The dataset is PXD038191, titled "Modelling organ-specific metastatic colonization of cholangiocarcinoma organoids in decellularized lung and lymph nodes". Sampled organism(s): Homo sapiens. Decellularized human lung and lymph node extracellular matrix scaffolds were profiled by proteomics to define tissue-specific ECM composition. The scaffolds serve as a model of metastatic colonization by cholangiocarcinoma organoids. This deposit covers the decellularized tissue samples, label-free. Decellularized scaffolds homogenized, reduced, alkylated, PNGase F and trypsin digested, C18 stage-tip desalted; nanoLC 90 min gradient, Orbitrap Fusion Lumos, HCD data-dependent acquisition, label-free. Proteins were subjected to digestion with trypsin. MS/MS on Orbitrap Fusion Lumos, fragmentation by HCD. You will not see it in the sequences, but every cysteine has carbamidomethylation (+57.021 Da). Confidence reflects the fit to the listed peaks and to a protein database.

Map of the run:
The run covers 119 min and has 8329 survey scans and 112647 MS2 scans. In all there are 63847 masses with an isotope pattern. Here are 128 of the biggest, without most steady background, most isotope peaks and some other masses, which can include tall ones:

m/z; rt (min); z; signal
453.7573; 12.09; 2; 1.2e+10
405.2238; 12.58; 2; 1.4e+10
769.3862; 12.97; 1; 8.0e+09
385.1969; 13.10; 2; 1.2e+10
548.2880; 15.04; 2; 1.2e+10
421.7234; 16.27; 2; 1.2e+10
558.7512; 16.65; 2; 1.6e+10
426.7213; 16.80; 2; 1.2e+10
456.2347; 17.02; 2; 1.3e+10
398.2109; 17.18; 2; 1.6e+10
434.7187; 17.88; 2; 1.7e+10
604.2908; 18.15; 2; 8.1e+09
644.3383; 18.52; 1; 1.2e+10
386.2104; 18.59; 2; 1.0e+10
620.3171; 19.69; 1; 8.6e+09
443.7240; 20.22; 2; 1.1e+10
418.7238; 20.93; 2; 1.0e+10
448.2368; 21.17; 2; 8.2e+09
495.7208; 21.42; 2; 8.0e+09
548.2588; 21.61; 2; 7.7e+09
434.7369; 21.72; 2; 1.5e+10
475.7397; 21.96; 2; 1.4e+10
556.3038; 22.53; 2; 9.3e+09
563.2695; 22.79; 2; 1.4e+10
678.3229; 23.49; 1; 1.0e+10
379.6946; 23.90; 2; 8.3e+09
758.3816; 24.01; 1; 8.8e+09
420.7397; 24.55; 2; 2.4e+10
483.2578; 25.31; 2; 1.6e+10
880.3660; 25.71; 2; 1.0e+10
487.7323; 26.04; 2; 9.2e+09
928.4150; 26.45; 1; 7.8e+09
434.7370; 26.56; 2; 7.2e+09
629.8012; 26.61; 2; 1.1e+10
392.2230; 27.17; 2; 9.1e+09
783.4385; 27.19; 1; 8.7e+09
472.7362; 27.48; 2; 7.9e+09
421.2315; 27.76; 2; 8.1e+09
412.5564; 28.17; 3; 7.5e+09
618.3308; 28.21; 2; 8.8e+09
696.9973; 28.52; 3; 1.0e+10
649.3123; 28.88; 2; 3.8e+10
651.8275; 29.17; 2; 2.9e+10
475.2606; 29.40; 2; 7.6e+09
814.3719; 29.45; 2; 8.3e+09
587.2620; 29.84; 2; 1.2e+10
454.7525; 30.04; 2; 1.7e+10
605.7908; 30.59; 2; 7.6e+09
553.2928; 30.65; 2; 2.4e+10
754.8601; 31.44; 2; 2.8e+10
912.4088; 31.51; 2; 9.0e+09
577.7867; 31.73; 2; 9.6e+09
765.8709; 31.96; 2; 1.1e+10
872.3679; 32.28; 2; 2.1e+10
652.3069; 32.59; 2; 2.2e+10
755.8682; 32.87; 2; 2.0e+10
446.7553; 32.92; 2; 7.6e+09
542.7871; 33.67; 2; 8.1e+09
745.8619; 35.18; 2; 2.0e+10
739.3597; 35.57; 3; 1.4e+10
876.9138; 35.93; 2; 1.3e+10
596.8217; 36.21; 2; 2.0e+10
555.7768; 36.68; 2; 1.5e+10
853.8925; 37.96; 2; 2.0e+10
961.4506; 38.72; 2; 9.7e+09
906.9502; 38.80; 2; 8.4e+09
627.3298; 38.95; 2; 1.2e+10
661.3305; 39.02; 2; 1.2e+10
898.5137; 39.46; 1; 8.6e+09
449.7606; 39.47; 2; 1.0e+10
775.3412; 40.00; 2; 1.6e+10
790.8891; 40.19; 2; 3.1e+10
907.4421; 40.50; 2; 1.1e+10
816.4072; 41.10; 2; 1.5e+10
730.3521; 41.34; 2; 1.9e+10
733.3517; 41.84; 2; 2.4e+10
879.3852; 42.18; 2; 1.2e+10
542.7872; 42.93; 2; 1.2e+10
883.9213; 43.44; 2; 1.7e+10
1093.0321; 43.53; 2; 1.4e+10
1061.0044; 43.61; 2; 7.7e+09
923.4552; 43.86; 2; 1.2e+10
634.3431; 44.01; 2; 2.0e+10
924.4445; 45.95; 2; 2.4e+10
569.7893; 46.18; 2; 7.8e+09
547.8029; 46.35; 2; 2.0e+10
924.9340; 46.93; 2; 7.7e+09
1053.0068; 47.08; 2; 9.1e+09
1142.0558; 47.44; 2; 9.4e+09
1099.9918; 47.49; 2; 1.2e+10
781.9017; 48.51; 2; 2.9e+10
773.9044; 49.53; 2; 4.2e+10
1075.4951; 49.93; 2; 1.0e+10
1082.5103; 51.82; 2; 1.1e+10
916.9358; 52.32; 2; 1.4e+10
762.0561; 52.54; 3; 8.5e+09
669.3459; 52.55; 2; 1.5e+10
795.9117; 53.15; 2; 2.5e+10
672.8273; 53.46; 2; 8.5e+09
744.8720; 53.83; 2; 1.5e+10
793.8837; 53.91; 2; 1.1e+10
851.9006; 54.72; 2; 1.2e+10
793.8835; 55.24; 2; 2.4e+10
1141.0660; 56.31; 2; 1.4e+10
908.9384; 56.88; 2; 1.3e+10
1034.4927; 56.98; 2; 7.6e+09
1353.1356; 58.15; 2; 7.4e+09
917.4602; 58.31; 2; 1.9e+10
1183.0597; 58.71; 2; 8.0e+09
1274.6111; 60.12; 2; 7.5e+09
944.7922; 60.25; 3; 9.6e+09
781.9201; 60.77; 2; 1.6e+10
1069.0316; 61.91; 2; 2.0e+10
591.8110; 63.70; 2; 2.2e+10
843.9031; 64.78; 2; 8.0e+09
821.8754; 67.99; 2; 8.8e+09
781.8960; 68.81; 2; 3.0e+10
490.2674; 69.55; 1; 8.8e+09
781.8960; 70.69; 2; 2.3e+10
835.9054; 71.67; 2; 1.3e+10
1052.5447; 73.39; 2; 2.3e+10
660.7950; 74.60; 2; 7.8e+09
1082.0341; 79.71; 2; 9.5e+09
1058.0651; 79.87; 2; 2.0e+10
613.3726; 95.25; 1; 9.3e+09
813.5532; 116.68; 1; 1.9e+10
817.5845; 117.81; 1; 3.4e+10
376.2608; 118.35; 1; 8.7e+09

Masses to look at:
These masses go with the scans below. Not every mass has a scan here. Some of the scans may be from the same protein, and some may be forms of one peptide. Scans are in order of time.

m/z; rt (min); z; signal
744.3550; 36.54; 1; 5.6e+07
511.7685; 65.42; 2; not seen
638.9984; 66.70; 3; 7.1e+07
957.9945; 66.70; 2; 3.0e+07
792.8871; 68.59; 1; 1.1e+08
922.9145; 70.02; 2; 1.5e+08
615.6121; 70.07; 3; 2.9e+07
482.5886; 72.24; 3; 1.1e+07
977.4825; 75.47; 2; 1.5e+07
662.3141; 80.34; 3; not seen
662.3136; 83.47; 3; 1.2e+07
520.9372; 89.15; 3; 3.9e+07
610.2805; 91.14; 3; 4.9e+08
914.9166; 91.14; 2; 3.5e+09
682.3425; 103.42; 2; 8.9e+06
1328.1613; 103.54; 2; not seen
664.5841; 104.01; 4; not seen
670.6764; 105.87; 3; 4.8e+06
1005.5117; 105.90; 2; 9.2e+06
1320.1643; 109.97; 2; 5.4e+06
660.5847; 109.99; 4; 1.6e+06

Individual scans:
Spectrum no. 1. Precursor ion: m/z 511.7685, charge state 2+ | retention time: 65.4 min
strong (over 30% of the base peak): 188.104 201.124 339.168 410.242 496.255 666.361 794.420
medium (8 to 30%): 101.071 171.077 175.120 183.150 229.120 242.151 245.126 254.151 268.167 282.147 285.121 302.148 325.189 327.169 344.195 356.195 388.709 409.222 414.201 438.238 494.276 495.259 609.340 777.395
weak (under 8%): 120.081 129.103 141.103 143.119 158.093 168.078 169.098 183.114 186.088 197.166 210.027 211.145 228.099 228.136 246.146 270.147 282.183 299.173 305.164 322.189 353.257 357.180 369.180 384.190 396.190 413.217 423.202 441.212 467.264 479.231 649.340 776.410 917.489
Marked peaks: 101.071 immonium Q | 120.081 immonium F | 158.093 y1-NH3 | 175.120 y1 | 186.088 internal QG | 201.124 a2 | 229.120 b2 | 242.151 internal LQ | 299.173 internal LQG | 305.164 y2-NH3 | 322.189 y2 | 339.168 b3-H2O | 357.180 b3 | 388.709 y7-H2O(2+) | 396.190 b4-H2O | 409.222 y3 | 414.201 b4 | 479.231 y4-NH3 | 496.255 y4 | 609.340 y5 | 649.340 y6-NH3 | 666.361 y6 | 776.410 y7-H2O | 777.395 y7-NH3 | 794.420 y7
Putative IDs:
  N[+0.9840]LQGISSFR, firm

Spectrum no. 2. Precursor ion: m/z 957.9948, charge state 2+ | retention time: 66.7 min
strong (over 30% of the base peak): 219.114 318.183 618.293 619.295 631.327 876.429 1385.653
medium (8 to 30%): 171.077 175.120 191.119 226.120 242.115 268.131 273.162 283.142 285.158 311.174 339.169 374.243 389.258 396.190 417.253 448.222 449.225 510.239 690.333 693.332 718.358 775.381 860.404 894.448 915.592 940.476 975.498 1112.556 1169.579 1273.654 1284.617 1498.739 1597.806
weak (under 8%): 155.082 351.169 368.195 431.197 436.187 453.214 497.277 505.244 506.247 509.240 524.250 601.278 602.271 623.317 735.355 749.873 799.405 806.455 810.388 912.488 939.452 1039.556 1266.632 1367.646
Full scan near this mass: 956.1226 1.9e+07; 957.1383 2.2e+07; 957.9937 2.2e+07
Marked peaks: 191.119 a2 | 219.114 b2 | 242.115 internal GSP | 318.183 b3 | 374.243 y4 | 389.258 a4 | 417.253 b4 | 631.327 y6 | 693.332 y14(2+) | 718.358 y7 | 749.873 y15(2+) | 775.381 y8 | 799.405 y16(2+) | 876.429 y9 | 975.498 y10 | 1039.556 b10 | 1112.556 y11 | 1169.579 y12 | 1284.617 y13 | 1367.646 y14-H2O | 1385.653 y14 | 1498.739 y15 | 1597.806 y16
Putative IDs:
  FAVVITDGHVTGSPCGGIK, firm

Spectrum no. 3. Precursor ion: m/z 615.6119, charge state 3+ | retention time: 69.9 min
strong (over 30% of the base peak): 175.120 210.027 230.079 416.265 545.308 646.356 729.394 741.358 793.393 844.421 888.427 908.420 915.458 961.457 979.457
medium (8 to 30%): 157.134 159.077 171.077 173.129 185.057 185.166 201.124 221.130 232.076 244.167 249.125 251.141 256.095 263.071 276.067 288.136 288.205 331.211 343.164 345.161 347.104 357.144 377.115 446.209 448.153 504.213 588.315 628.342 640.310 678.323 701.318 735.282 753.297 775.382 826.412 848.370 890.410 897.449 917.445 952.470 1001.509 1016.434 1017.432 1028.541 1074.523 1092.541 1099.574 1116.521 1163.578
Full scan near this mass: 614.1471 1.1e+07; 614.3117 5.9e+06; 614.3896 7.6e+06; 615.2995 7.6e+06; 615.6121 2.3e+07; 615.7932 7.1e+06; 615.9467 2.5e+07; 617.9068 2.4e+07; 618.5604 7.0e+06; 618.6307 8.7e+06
Marked peaks: 159.077 b2 | 175.120 y1 | 221.130 internal TF-CO | 232.076 internal CA | 249.125 internal TF | 263.071 internal N[+0.9840]M[+15.9949] | 276.067 internal DC | 288.136 b3-H2O | 288.205 y2 | 345.161 internal CAL | 347.104 internal DCA | 377.115 internal TDC | 416.265 y3 | 448.153 internal TDCA | 504.213 b5-H2O | 545.308 y4 | 628.342 y5-H2O | 646.356 y5 | 729.394 y6-CH4SO | 735.282 b7-H2O | 753.297 b7 | 775.382 y6-H2O | 793.393 y6 | 844.421 y7-CH4SO | 848.370 b8-H2O | 890.410 y7-H2O | 908.420 y7 | 915.458 y8-CH4SO | 979.457 y8 | 1028.541 y9-CH4SO | 1074.523 y9-H2O | 1092.541 y9 | 1099.574 y10-CH4SO | 1163.578 y10
Putative IDs:
  GTFTDCALAN[+0.9840]M[+15.9949]TEQIR, firm

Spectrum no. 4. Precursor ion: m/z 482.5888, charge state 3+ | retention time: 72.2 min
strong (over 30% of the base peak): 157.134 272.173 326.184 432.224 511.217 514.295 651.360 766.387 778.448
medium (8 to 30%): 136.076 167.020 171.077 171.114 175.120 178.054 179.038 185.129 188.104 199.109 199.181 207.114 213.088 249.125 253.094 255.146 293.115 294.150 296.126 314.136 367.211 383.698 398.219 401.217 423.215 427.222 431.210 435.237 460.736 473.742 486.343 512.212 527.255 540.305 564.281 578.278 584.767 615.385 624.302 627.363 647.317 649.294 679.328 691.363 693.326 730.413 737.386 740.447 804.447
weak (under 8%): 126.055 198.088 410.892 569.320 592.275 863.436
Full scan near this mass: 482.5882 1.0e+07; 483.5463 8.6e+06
Marked peaks: 188.104 a2 | 198.088 b2-H2O | 294.150 y2 | 296.126 b3-NH3 | 367.211 y3-CH4SO | 410.892 y10(3+) | 431.210 y3 | 511.217 b5-H2O | 578.278 y4 | 624.302 b6-H2O | 627.363 y5-CH4SO | 691.363 y5 | 737.386 b7-H2O | 740.447 y6-CH4SO | 804.447 y6
Putative IDs:
  QSPTDILLFHM[+15.9949]K, good

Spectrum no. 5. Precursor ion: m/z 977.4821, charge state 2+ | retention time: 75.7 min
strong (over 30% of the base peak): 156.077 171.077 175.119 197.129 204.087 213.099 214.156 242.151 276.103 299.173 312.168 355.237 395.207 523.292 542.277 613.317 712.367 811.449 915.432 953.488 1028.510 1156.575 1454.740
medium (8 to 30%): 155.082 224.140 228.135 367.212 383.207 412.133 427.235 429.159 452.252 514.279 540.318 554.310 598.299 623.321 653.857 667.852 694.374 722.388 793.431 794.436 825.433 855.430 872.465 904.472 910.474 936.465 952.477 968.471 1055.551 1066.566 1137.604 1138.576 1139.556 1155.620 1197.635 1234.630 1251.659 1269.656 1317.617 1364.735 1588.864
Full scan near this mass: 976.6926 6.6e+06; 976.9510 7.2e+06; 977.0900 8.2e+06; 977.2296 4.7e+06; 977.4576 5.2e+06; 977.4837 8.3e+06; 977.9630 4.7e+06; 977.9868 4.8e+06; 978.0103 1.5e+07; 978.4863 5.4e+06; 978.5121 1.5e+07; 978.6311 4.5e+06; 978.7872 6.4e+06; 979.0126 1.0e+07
Marked peaks: 276.103 y2 | 367.212 a4 | 395.207 b4 | 514.279 a5 | 542.277 b5 | 613.317 b6 | 667.852 b13(2+) | 694.374 b7-H2O | 811.449 b8 | 968.471 parent-H2O(2+) | 1197.635 b12
Putative IDs:
  GTVHFAVVITDGHVTGSPC, fair

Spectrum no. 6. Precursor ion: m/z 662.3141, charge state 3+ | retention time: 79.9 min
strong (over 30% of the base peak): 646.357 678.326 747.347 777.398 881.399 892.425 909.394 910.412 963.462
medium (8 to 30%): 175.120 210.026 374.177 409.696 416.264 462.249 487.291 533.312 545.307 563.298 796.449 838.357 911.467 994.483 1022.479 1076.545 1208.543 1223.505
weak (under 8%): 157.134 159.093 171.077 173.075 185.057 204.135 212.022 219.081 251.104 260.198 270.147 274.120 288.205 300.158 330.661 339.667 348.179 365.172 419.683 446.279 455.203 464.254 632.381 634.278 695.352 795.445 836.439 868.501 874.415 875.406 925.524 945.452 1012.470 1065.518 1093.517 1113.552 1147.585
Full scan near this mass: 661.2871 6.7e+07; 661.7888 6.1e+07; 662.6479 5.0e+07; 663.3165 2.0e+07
Against scan 3, the neutral mass is about 140.11 Da heavier. The peaks in common include scan 3's y1, y2, y3, y4 and y5.
Marked peaks: 175.120 y1 | 288.205 y2 | 300.158 internal LAN[+0.9840] | 330.661 b6-H2O(2+) | 339.667 b6(2+) | 416.264 y3 | 419.683 b7(2+) | 455.203 b8(2+) | 462.249 b4 | 545.307 y4 | 563.298 b5 | 646.357 y5 | 678.326 b6 | 777.398 y6 | 838.357 b7 | 874.415 y7-H2O | 875.406 y7-NH3 | 881.399 a8 | 892.425 y7 | 909.394 b8 | 945.452 y8-H2O | 963.462 y8 | 994.483 a9 | 1022.479 b9 | 1065.518 a10 | 1076.545 y9 | 1093.517 b10 | 1147.585 y10 | 1208.543 b11
Putative IDs:
  RGTFTDCALAN[+0.9840]MTEQIR, firm

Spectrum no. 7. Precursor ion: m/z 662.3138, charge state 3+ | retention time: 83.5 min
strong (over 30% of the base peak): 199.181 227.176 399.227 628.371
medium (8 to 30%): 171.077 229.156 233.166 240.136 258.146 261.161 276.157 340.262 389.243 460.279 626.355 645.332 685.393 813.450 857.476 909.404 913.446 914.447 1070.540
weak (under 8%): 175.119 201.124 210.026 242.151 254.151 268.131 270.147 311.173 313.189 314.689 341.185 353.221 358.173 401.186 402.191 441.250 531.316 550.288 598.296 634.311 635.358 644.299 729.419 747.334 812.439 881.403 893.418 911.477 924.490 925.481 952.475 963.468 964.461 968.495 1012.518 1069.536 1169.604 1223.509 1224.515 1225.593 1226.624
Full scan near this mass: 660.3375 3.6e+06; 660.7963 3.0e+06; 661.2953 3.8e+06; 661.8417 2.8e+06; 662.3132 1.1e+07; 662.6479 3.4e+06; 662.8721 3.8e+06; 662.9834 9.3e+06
Marked peaks: -
Putative IDs: none found

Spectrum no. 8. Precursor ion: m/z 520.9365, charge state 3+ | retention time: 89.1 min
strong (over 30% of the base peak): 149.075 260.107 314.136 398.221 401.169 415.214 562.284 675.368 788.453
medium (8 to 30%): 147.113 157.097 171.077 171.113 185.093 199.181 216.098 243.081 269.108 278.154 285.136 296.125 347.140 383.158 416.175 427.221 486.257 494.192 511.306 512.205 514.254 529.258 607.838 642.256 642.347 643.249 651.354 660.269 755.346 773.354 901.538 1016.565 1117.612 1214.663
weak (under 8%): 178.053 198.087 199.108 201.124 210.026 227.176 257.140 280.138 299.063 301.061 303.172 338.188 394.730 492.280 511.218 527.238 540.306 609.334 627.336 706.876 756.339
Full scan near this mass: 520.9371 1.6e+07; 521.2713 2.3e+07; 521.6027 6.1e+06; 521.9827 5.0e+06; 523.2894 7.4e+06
Marked peaks: 147.113 y1 | 157.097 internal SP-CO | 171.113 internal PT-CO | 185.093 internal SP | 198.087 internal QS-H2O | 199.108 internal PT | 199.181 internal IL-CO | 216.098 internal QS | 227.176 internal IL | 243.081 b2-NH3 | 257.140 internal FH-CO | 260.107 b2 | 269.108 internal HM | 278.154 y2 | 285.136 internal FH | 296.125 internal PTD-H2O | 314.136 internal PTD | 338.188 y5(2+) | 347.140 b3 | 394.730 y6(2+) | 398.221 internal LFH | 401.169 internal SPTD | 415.214 y3 | 416.175 internal FHM | 427.221 internal PTDI | 511.306 internal LLFH | 529.258 internal LFHM | 540.306 internal PTDIL | 562.284 y4 | 607.838 y10(2+) | 642.256 b6-H2O | 642.347 y11-H2O(2+) | 643.249 b6-NH3 | 651.354 y11(2+) | 660.269 b6 | 675.368 y5 | 706.876 y12-NH3(2+) | 755.346 b7-H2O | 773.354 b7 | 788.453 y6 | 901.538 y7 | 1016.565 y8 | 1117.612 y9 | 1214.663 y10
Putative IDs:
  MQSPTDILLFHMK, firm

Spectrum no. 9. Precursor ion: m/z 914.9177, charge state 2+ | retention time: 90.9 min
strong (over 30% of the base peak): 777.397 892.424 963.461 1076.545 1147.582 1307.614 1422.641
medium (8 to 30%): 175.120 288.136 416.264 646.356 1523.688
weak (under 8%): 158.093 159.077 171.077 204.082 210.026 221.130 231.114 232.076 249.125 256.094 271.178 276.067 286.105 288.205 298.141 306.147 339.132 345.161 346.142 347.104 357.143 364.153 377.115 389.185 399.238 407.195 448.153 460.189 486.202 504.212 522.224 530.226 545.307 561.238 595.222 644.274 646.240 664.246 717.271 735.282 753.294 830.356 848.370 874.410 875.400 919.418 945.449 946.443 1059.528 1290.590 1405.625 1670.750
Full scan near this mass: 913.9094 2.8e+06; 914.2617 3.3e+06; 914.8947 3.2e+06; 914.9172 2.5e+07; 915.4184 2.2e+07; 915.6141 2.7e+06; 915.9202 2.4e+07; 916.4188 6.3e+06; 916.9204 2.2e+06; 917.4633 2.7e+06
Compared with scan 3, this peptide measures about 15.99 Da lighter. The peaks in common include that scan's b2, b7, y1, y2, y3, y4 and y5. Shifted by that mass: scan 3's y6 to 777.397, y7 to 892.424, y8 to 963.461, y9 to 1076.545, y10 to 1147.582.
Marked peaks: 158.093 y1-NH3 | 159.077 b2 | 175.120 y1 | 204.082 internal CA-CO | 221.130 internal TF-CO | 231.114 internal TF-H2O | 232.076 internal CA | 249.125 internal TF | 271.178 y2-NH3 | 276.067 internal DC | 288.136 b3-H2O | 288.205 y2 | 306.147 b3 | 345.161 internal CAL | 346.142 internal FTD-H2O | 347.104 internal DCA | 364.153 internal FTD | 377.115 internal TDC | 389.185 b4-H2O | 399.238 y3-NH3 | 407.195 b4 | 416.264 y3 | 448.153 internal TDCA | 460.189 internal DCAL | 504.212 b5-H2O | 522.224 b5 | 545.307 y4 | 646.356 y5 | 664.246 b6-H2O | 735.282 b7-H2O | 753.294 b7 | 777.397 y6 | 848.370 b8-H2O | 874.410 y7-H2O | 875.400 y7-NH3 | 892.424 y7 | 945.449 y8-H2O | 946.443 y8-NH3 | 963.461 y8 | 1059.528 y9-NH3 | 1076.545 y9 | 1147.582 y10 | 1290.590 y11-NH3 | 1307.614 y11 | 1405.625 y12-NH3 | 1422.641 y12 | 1523.688 y13 | 1670.750 y14
Putative IDs:
  GTFTDCALAN[+0.9840]MTEQIR, firm

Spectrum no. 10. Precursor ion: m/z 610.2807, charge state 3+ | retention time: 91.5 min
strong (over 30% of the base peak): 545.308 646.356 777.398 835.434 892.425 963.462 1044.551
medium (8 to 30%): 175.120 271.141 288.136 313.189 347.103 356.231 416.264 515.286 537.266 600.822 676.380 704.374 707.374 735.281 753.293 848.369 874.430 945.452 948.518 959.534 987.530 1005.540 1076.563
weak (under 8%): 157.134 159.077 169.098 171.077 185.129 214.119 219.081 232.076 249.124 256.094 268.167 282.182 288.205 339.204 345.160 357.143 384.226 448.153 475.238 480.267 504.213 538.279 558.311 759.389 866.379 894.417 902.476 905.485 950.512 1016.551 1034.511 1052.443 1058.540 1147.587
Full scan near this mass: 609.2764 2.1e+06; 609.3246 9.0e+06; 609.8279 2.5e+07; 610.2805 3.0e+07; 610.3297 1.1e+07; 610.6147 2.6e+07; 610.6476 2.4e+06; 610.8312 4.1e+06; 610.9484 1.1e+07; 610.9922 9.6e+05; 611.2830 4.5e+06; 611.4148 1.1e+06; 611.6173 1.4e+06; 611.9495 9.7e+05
The same neutral mass as scan 9, in a different charge state. Shared peaks include that scan's y2, y3, y4, y5, y6, y7, y8 and y10.
Marked peaks: 157.134 internal AL-CO | 159.077 b2 | 175.120 y1 | 185.129 internal AL | 232.076 internal CA | 249.124 internal TF | 288.136 b3-H2O | 288.205 y2 | 345.160 internal CAL | 347.103 internal DCA | 416.264 y3 | 448.153 internal TDCA | 504.213 b5-H2O | 545.308 y4 | 646.356 y5 | 735.281 b7-H2O | 753.293 b7 | 759.389 y6-H2O | 777.398 y6 | 848.369 b8-H2O | 866.379 b8 | 892.425 y7 | 945.452 y8-H2O | 963.462 y8 | 1052.443 b10 | 1058.540 y9-H2O | 1147.587 y10
Putative IDs:
  GTFTDCALAN[+0.9840]MTEQIR, firm

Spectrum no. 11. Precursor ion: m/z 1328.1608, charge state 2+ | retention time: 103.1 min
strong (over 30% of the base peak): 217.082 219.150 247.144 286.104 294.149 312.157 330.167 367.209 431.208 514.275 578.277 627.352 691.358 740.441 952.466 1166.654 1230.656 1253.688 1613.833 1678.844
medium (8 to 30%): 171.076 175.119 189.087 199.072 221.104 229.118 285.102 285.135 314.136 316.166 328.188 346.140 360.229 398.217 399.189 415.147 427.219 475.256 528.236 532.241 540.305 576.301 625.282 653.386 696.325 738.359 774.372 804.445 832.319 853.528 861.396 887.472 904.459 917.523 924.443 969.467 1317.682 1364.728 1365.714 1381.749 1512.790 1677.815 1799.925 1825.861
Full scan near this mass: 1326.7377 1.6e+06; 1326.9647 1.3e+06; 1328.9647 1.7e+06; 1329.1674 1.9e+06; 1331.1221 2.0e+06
Against scan 4, this peptide measures about 1209.56 Da heavier. Shared peaks include scan 4's y2, y3, y4, y5 and y6.
Marked peaks: 219.150 a2 | 247.144 b2 | 294.149 y2 | 312.157 internal LDT-H2O | 314.136 internal PTD | 328.188 internal VLD | 330.167 internal LDT | 360.229 b3 | 367.209 y3-CH4SO | 398.217 internal LFH | 427.219 internal PTDI | 431.208 y3 | 475.256 b4 | 514.275 y4-CH4SO | 540.305 internal PTDIL | 576.301 b5 | 578.277 y4 | 653.386 internal PTDILL | 691.358 y5 | 740.441 y6-CH4SO | 774.372 b7-H2O | 804.445 y6 | 853.528 y7-CH4SO | 861.396 b8-H2O | 917.523 y7 | 1166.654 y10-CH4SO | 1230.656 y10 | 1253.688 y11-CH4SO | 1317.682 y11 | 1381.749 y12-CH4SO | 1512.790 y13-CH4SO | 1613.833 y14-CH4SO
Putative IDs:
  FVLDTSESVTMQSPTDILLFHM[+15.9949]K, firm

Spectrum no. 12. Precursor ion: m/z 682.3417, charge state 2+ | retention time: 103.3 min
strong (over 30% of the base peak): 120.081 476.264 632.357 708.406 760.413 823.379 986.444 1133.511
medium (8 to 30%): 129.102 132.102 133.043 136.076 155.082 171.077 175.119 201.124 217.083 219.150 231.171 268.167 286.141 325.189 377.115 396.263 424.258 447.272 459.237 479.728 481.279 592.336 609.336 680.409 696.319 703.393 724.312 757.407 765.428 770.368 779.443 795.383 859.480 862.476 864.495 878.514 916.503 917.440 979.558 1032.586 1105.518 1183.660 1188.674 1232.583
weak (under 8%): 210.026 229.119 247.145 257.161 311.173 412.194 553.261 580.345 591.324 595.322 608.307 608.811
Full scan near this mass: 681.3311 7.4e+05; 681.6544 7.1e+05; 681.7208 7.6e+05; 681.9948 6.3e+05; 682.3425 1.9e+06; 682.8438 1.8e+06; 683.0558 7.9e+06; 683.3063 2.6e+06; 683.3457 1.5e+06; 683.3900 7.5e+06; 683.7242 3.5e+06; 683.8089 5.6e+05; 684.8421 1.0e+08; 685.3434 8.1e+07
Marked peaks: 120.081 immonium F | 132.102 y1 | 133.043 immonium C(cam) | 136.076 immonium Y | 217.083 b2 | 231.171 y2 | 377.115 b3 | 412.194 b7(2+) | 447.272 internal PIHV | 696.319 a6 | 724.312 b6 | 757.407 internal PIHVYF | 795.383 a7 | 823.379 b7 | 986.444 b8 | 1105.518 a9 | 1133.511 b9 | 1232.583 b10
Putative IDs:
  TDCPIHVYFVL, firm

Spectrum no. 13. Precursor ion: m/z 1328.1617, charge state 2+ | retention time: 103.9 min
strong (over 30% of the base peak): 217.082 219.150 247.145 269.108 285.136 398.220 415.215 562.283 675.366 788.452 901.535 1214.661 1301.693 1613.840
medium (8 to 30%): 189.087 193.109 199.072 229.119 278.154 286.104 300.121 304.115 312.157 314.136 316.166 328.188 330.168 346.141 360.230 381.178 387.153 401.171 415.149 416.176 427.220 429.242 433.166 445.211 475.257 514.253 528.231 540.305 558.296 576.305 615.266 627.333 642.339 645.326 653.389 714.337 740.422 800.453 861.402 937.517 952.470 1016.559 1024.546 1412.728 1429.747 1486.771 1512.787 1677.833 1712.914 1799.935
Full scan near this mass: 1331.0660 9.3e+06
The same precursor as scan 11. A modification may sit on another residue here, which would move the fragments between the two sites. Recurring here: that scan's b2, b3, b4 and b5.
Marked peaks: 189.087 internal TS | 199.072 internal DT-H2O | 217.082 internal DT | 219.150 a2 | 229.119 internal LD | 247.145 b2 | 269.108 internal HM | 278.154 y2 | 285.136 internal FH | 286.104 internal DTS-H2O | 304.115 internal DTS | 312.157 internal LDT-H2O | 314.136 internal PTD | 328.188 internal VLD | 330.168 internal LDT | 360.230 b3 | 398.220 internal LFH | 401.171 internal SPTD | 415.215 y3 | 416.176 internal FHM | 427.220 internal PTDI | 475.257 b4 | 540.305 internal PTDIL | 558.296 b5-H2O | 562.283 y4 | 576.305 b5 | 645.326 b6-H2O | 653.389 internal PTDILL | 675.366 y5 | 788.452 y6 | 861.402 b8-H2O | 901.535 y7 | 1016.559 y8 | 1214.661 y10 | 1301.693 y11 | 1412.728 y12-NH3 | 1429.747 y12 | 1512.787 y13-CH4SO | 1613.840 y14-CH4SO | 1677.833 y14 | 1712.914 y15-CH4SO | 1799.935 y16-CH4SO
Putative IDs:
  FVLDTSESVTM[+15.9949]QSPTDILLFHMK, firm

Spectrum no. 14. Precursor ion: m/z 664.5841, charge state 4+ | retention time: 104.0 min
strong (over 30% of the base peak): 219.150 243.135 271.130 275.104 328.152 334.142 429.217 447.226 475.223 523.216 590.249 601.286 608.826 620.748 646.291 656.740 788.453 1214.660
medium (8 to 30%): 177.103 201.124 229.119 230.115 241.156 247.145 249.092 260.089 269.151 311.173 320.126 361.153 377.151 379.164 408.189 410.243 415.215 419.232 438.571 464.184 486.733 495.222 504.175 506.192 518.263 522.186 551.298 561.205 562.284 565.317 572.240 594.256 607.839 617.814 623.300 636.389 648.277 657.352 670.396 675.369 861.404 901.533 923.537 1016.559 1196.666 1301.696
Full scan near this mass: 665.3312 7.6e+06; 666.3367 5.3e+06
The same neutral mass as scan 13, at another charge and at about the same time. The peaks in common include scan 13's y3, y4, y5, y6, y7, y8, y10 and y11.
Marked peaks: 219.150 a2 | 247.145 b2 | 377.151 internal TM[+15.9949]Q | 415.215 y3 | 464.184 internal TM[+15.9949]QS | 562.284 y4 | 607.839 y10(2+) | 675.369 y5 | 788.453 y6 | 861.404 b8-H2O | 901.533 y7 | 1016.559 y8 | 1196.666 y10-H2O | 1214.660 y10 | 1301.696 y11
Putative IDs:
  FVLDTSESVTM[+15.9949]QSPTDILLFHMK, good

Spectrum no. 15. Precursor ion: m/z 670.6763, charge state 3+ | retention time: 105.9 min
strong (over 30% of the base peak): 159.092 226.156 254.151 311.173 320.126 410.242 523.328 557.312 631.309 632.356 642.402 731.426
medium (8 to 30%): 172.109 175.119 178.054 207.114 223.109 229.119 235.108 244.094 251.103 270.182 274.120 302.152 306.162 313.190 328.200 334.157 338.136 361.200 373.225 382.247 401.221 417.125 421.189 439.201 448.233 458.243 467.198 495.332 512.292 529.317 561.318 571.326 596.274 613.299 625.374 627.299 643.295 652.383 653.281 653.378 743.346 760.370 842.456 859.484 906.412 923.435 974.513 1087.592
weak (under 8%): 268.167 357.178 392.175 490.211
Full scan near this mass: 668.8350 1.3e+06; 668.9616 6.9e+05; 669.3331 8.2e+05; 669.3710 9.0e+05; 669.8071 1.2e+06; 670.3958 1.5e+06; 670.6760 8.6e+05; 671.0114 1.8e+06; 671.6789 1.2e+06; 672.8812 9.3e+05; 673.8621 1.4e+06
Marked peaks: 159.092 immonium W | 175.119 y1 | 357.178 internal LDQ | 361.200 y2 | 448.233 y3 | 458.243 internal ALSW | 561.318 y4 | 596.274 b5-NH3 | 613.299 b5 | 632.356 y5 | 731.426 y6 | 743.346 b6-NH3 | 760.370 b6 | 842.456 y7-NH3 | 859.484 y7 | 906.412 b7-NH3 | 923.435 b7 | 974.513 y8 | 1087.592 y9
Putative IDs:
  QLQNEFYLDQVALSWR, firm

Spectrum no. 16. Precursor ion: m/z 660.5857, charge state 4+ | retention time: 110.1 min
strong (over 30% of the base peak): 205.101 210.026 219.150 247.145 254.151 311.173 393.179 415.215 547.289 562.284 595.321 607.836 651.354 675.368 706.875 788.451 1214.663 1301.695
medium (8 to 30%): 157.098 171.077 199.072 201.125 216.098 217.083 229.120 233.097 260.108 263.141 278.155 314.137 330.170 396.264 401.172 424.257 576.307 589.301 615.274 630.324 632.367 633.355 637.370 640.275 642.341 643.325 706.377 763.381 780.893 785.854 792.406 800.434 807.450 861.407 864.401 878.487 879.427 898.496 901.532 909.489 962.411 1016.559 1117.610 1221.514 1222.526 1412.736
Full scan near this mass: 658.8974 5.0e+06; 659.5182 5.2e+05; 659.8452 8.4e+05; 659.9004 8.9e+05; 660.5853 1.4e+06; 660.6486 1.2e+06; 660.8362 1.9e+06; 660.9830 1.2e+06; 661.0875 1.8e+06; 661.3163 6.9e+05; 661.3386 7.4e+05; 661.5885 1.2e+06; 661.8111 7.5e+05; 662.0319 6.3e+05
Relative to scan 11, the neutral mass is about 15.99 Da lighter. Recurring here: scan 11's b2 and b5. Moved by the same mass: that scan's y2 to 278.155, y3 to 415.215, y4 to 562.284, y5 to 675.368, y6 to 788.451.
Marked peaks: 199.072 internal DT-H2O | 201.125 internal VT | 205.101 internal TM-CO | 216.098 internal QS | 217.083 internal DT | 219.150 a2 | 229.120 internal LD | 233.097 internal TM | 247.145 b2 | 260.108 internal MQ | 278.155 y2 | 314.137 internal PTD | 330.170 internal LDT | 415.215 y3 | 562.284 y4 | 576.307 b5 | 607.836 y10(2+) | 642.341 y11-H2O(2+) | 651.354 y11(2+) | 675.368 y5 | 706.377 y12-H2O(2+) | 706.875 y12-NH3(2+) | 780.893 y13(2+) | 788.451 y6 | 861.407 b8-H2O | 901.532 y7 | 1016.559 y8 | 1117.610 y9 | 1214.663 y10 | 1301.695 y11 | 1412.736 y12-NH3
Putative IDs:
  FVLDTSESVTMQSPTDILLFHMK, firm

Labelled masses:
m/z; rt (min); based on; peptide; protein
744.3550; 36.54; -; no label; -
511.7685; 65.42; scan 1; N[+0.9840]LQGISSFR; COL6A2
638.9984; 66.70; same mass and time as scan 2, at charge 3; FAVVITDGHVTGSPCGGIK; COL6A2
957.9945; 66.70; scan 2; FAVVITDGHVTGSPCGGIK; COL6A2
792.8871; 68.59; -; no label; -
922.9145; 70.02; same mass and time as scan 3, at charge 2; GTFTDCALAN[+0.9840]M[+15.9949]TEQIR; COL6A2
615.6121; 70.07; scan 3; GTFTDCALAN[+0.9840]M[+15.9949]TEQIR; COL6A2
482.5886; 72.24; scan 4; QSPTDILLFHM[+15.9949]K; COL6A2
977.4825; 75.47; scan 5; GTVHFAVVITDGHVTGSPC (uncertain); COL6A2, if the peptide is right
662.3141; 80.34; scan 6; RGTFTDCALAN[+0.9840]MTEQIR; COL6A2
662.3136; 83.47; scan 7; no label; -
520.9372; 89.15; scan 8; MQSPTDILLFHMK; COL6A2
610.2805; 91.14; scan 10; GTFTDCALAN[+0.9840]MTEQIR; COL6A2
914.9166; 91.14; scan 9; GTFTDCALAN[+0.9840]MTEQIR; COL6A2
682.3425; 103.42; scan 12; TDCPIHVYFVL; COL6A2
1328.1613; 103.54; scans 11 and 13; FVLDTSESVTM[+15.9949]QSPTDILLFHMK; COL6A2
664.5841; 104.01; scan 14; FVLDTSESVTM[+15.9949]QSPTDILLFHMK; COL6A2
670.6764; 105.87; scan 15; QLQNEFYLDQVALSWR; COL6A2
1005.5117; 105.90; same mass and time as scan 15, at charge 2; QLQNEFYLDQVALSWR; COL6A2
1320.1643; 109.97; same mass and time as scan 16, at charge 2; FVLDTSESVTMQSPTDILLFHMK; COL6A2
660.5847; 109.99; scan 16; FVLDTSESVTMQSPTDILLFHMK; COL6A2

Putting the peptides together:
- Scans 1, 2, 3, 4, 6, 8, 9, 10, 11, 12, 13, 14, 15 and 16: 9 peptides of Collagen alpha-2(VI) chain (COL6A2, P12110). These scans cover residues 41-71, 80-95, 121-146 and 156-174 of its 1019 residues. Scan 5 may belong here too.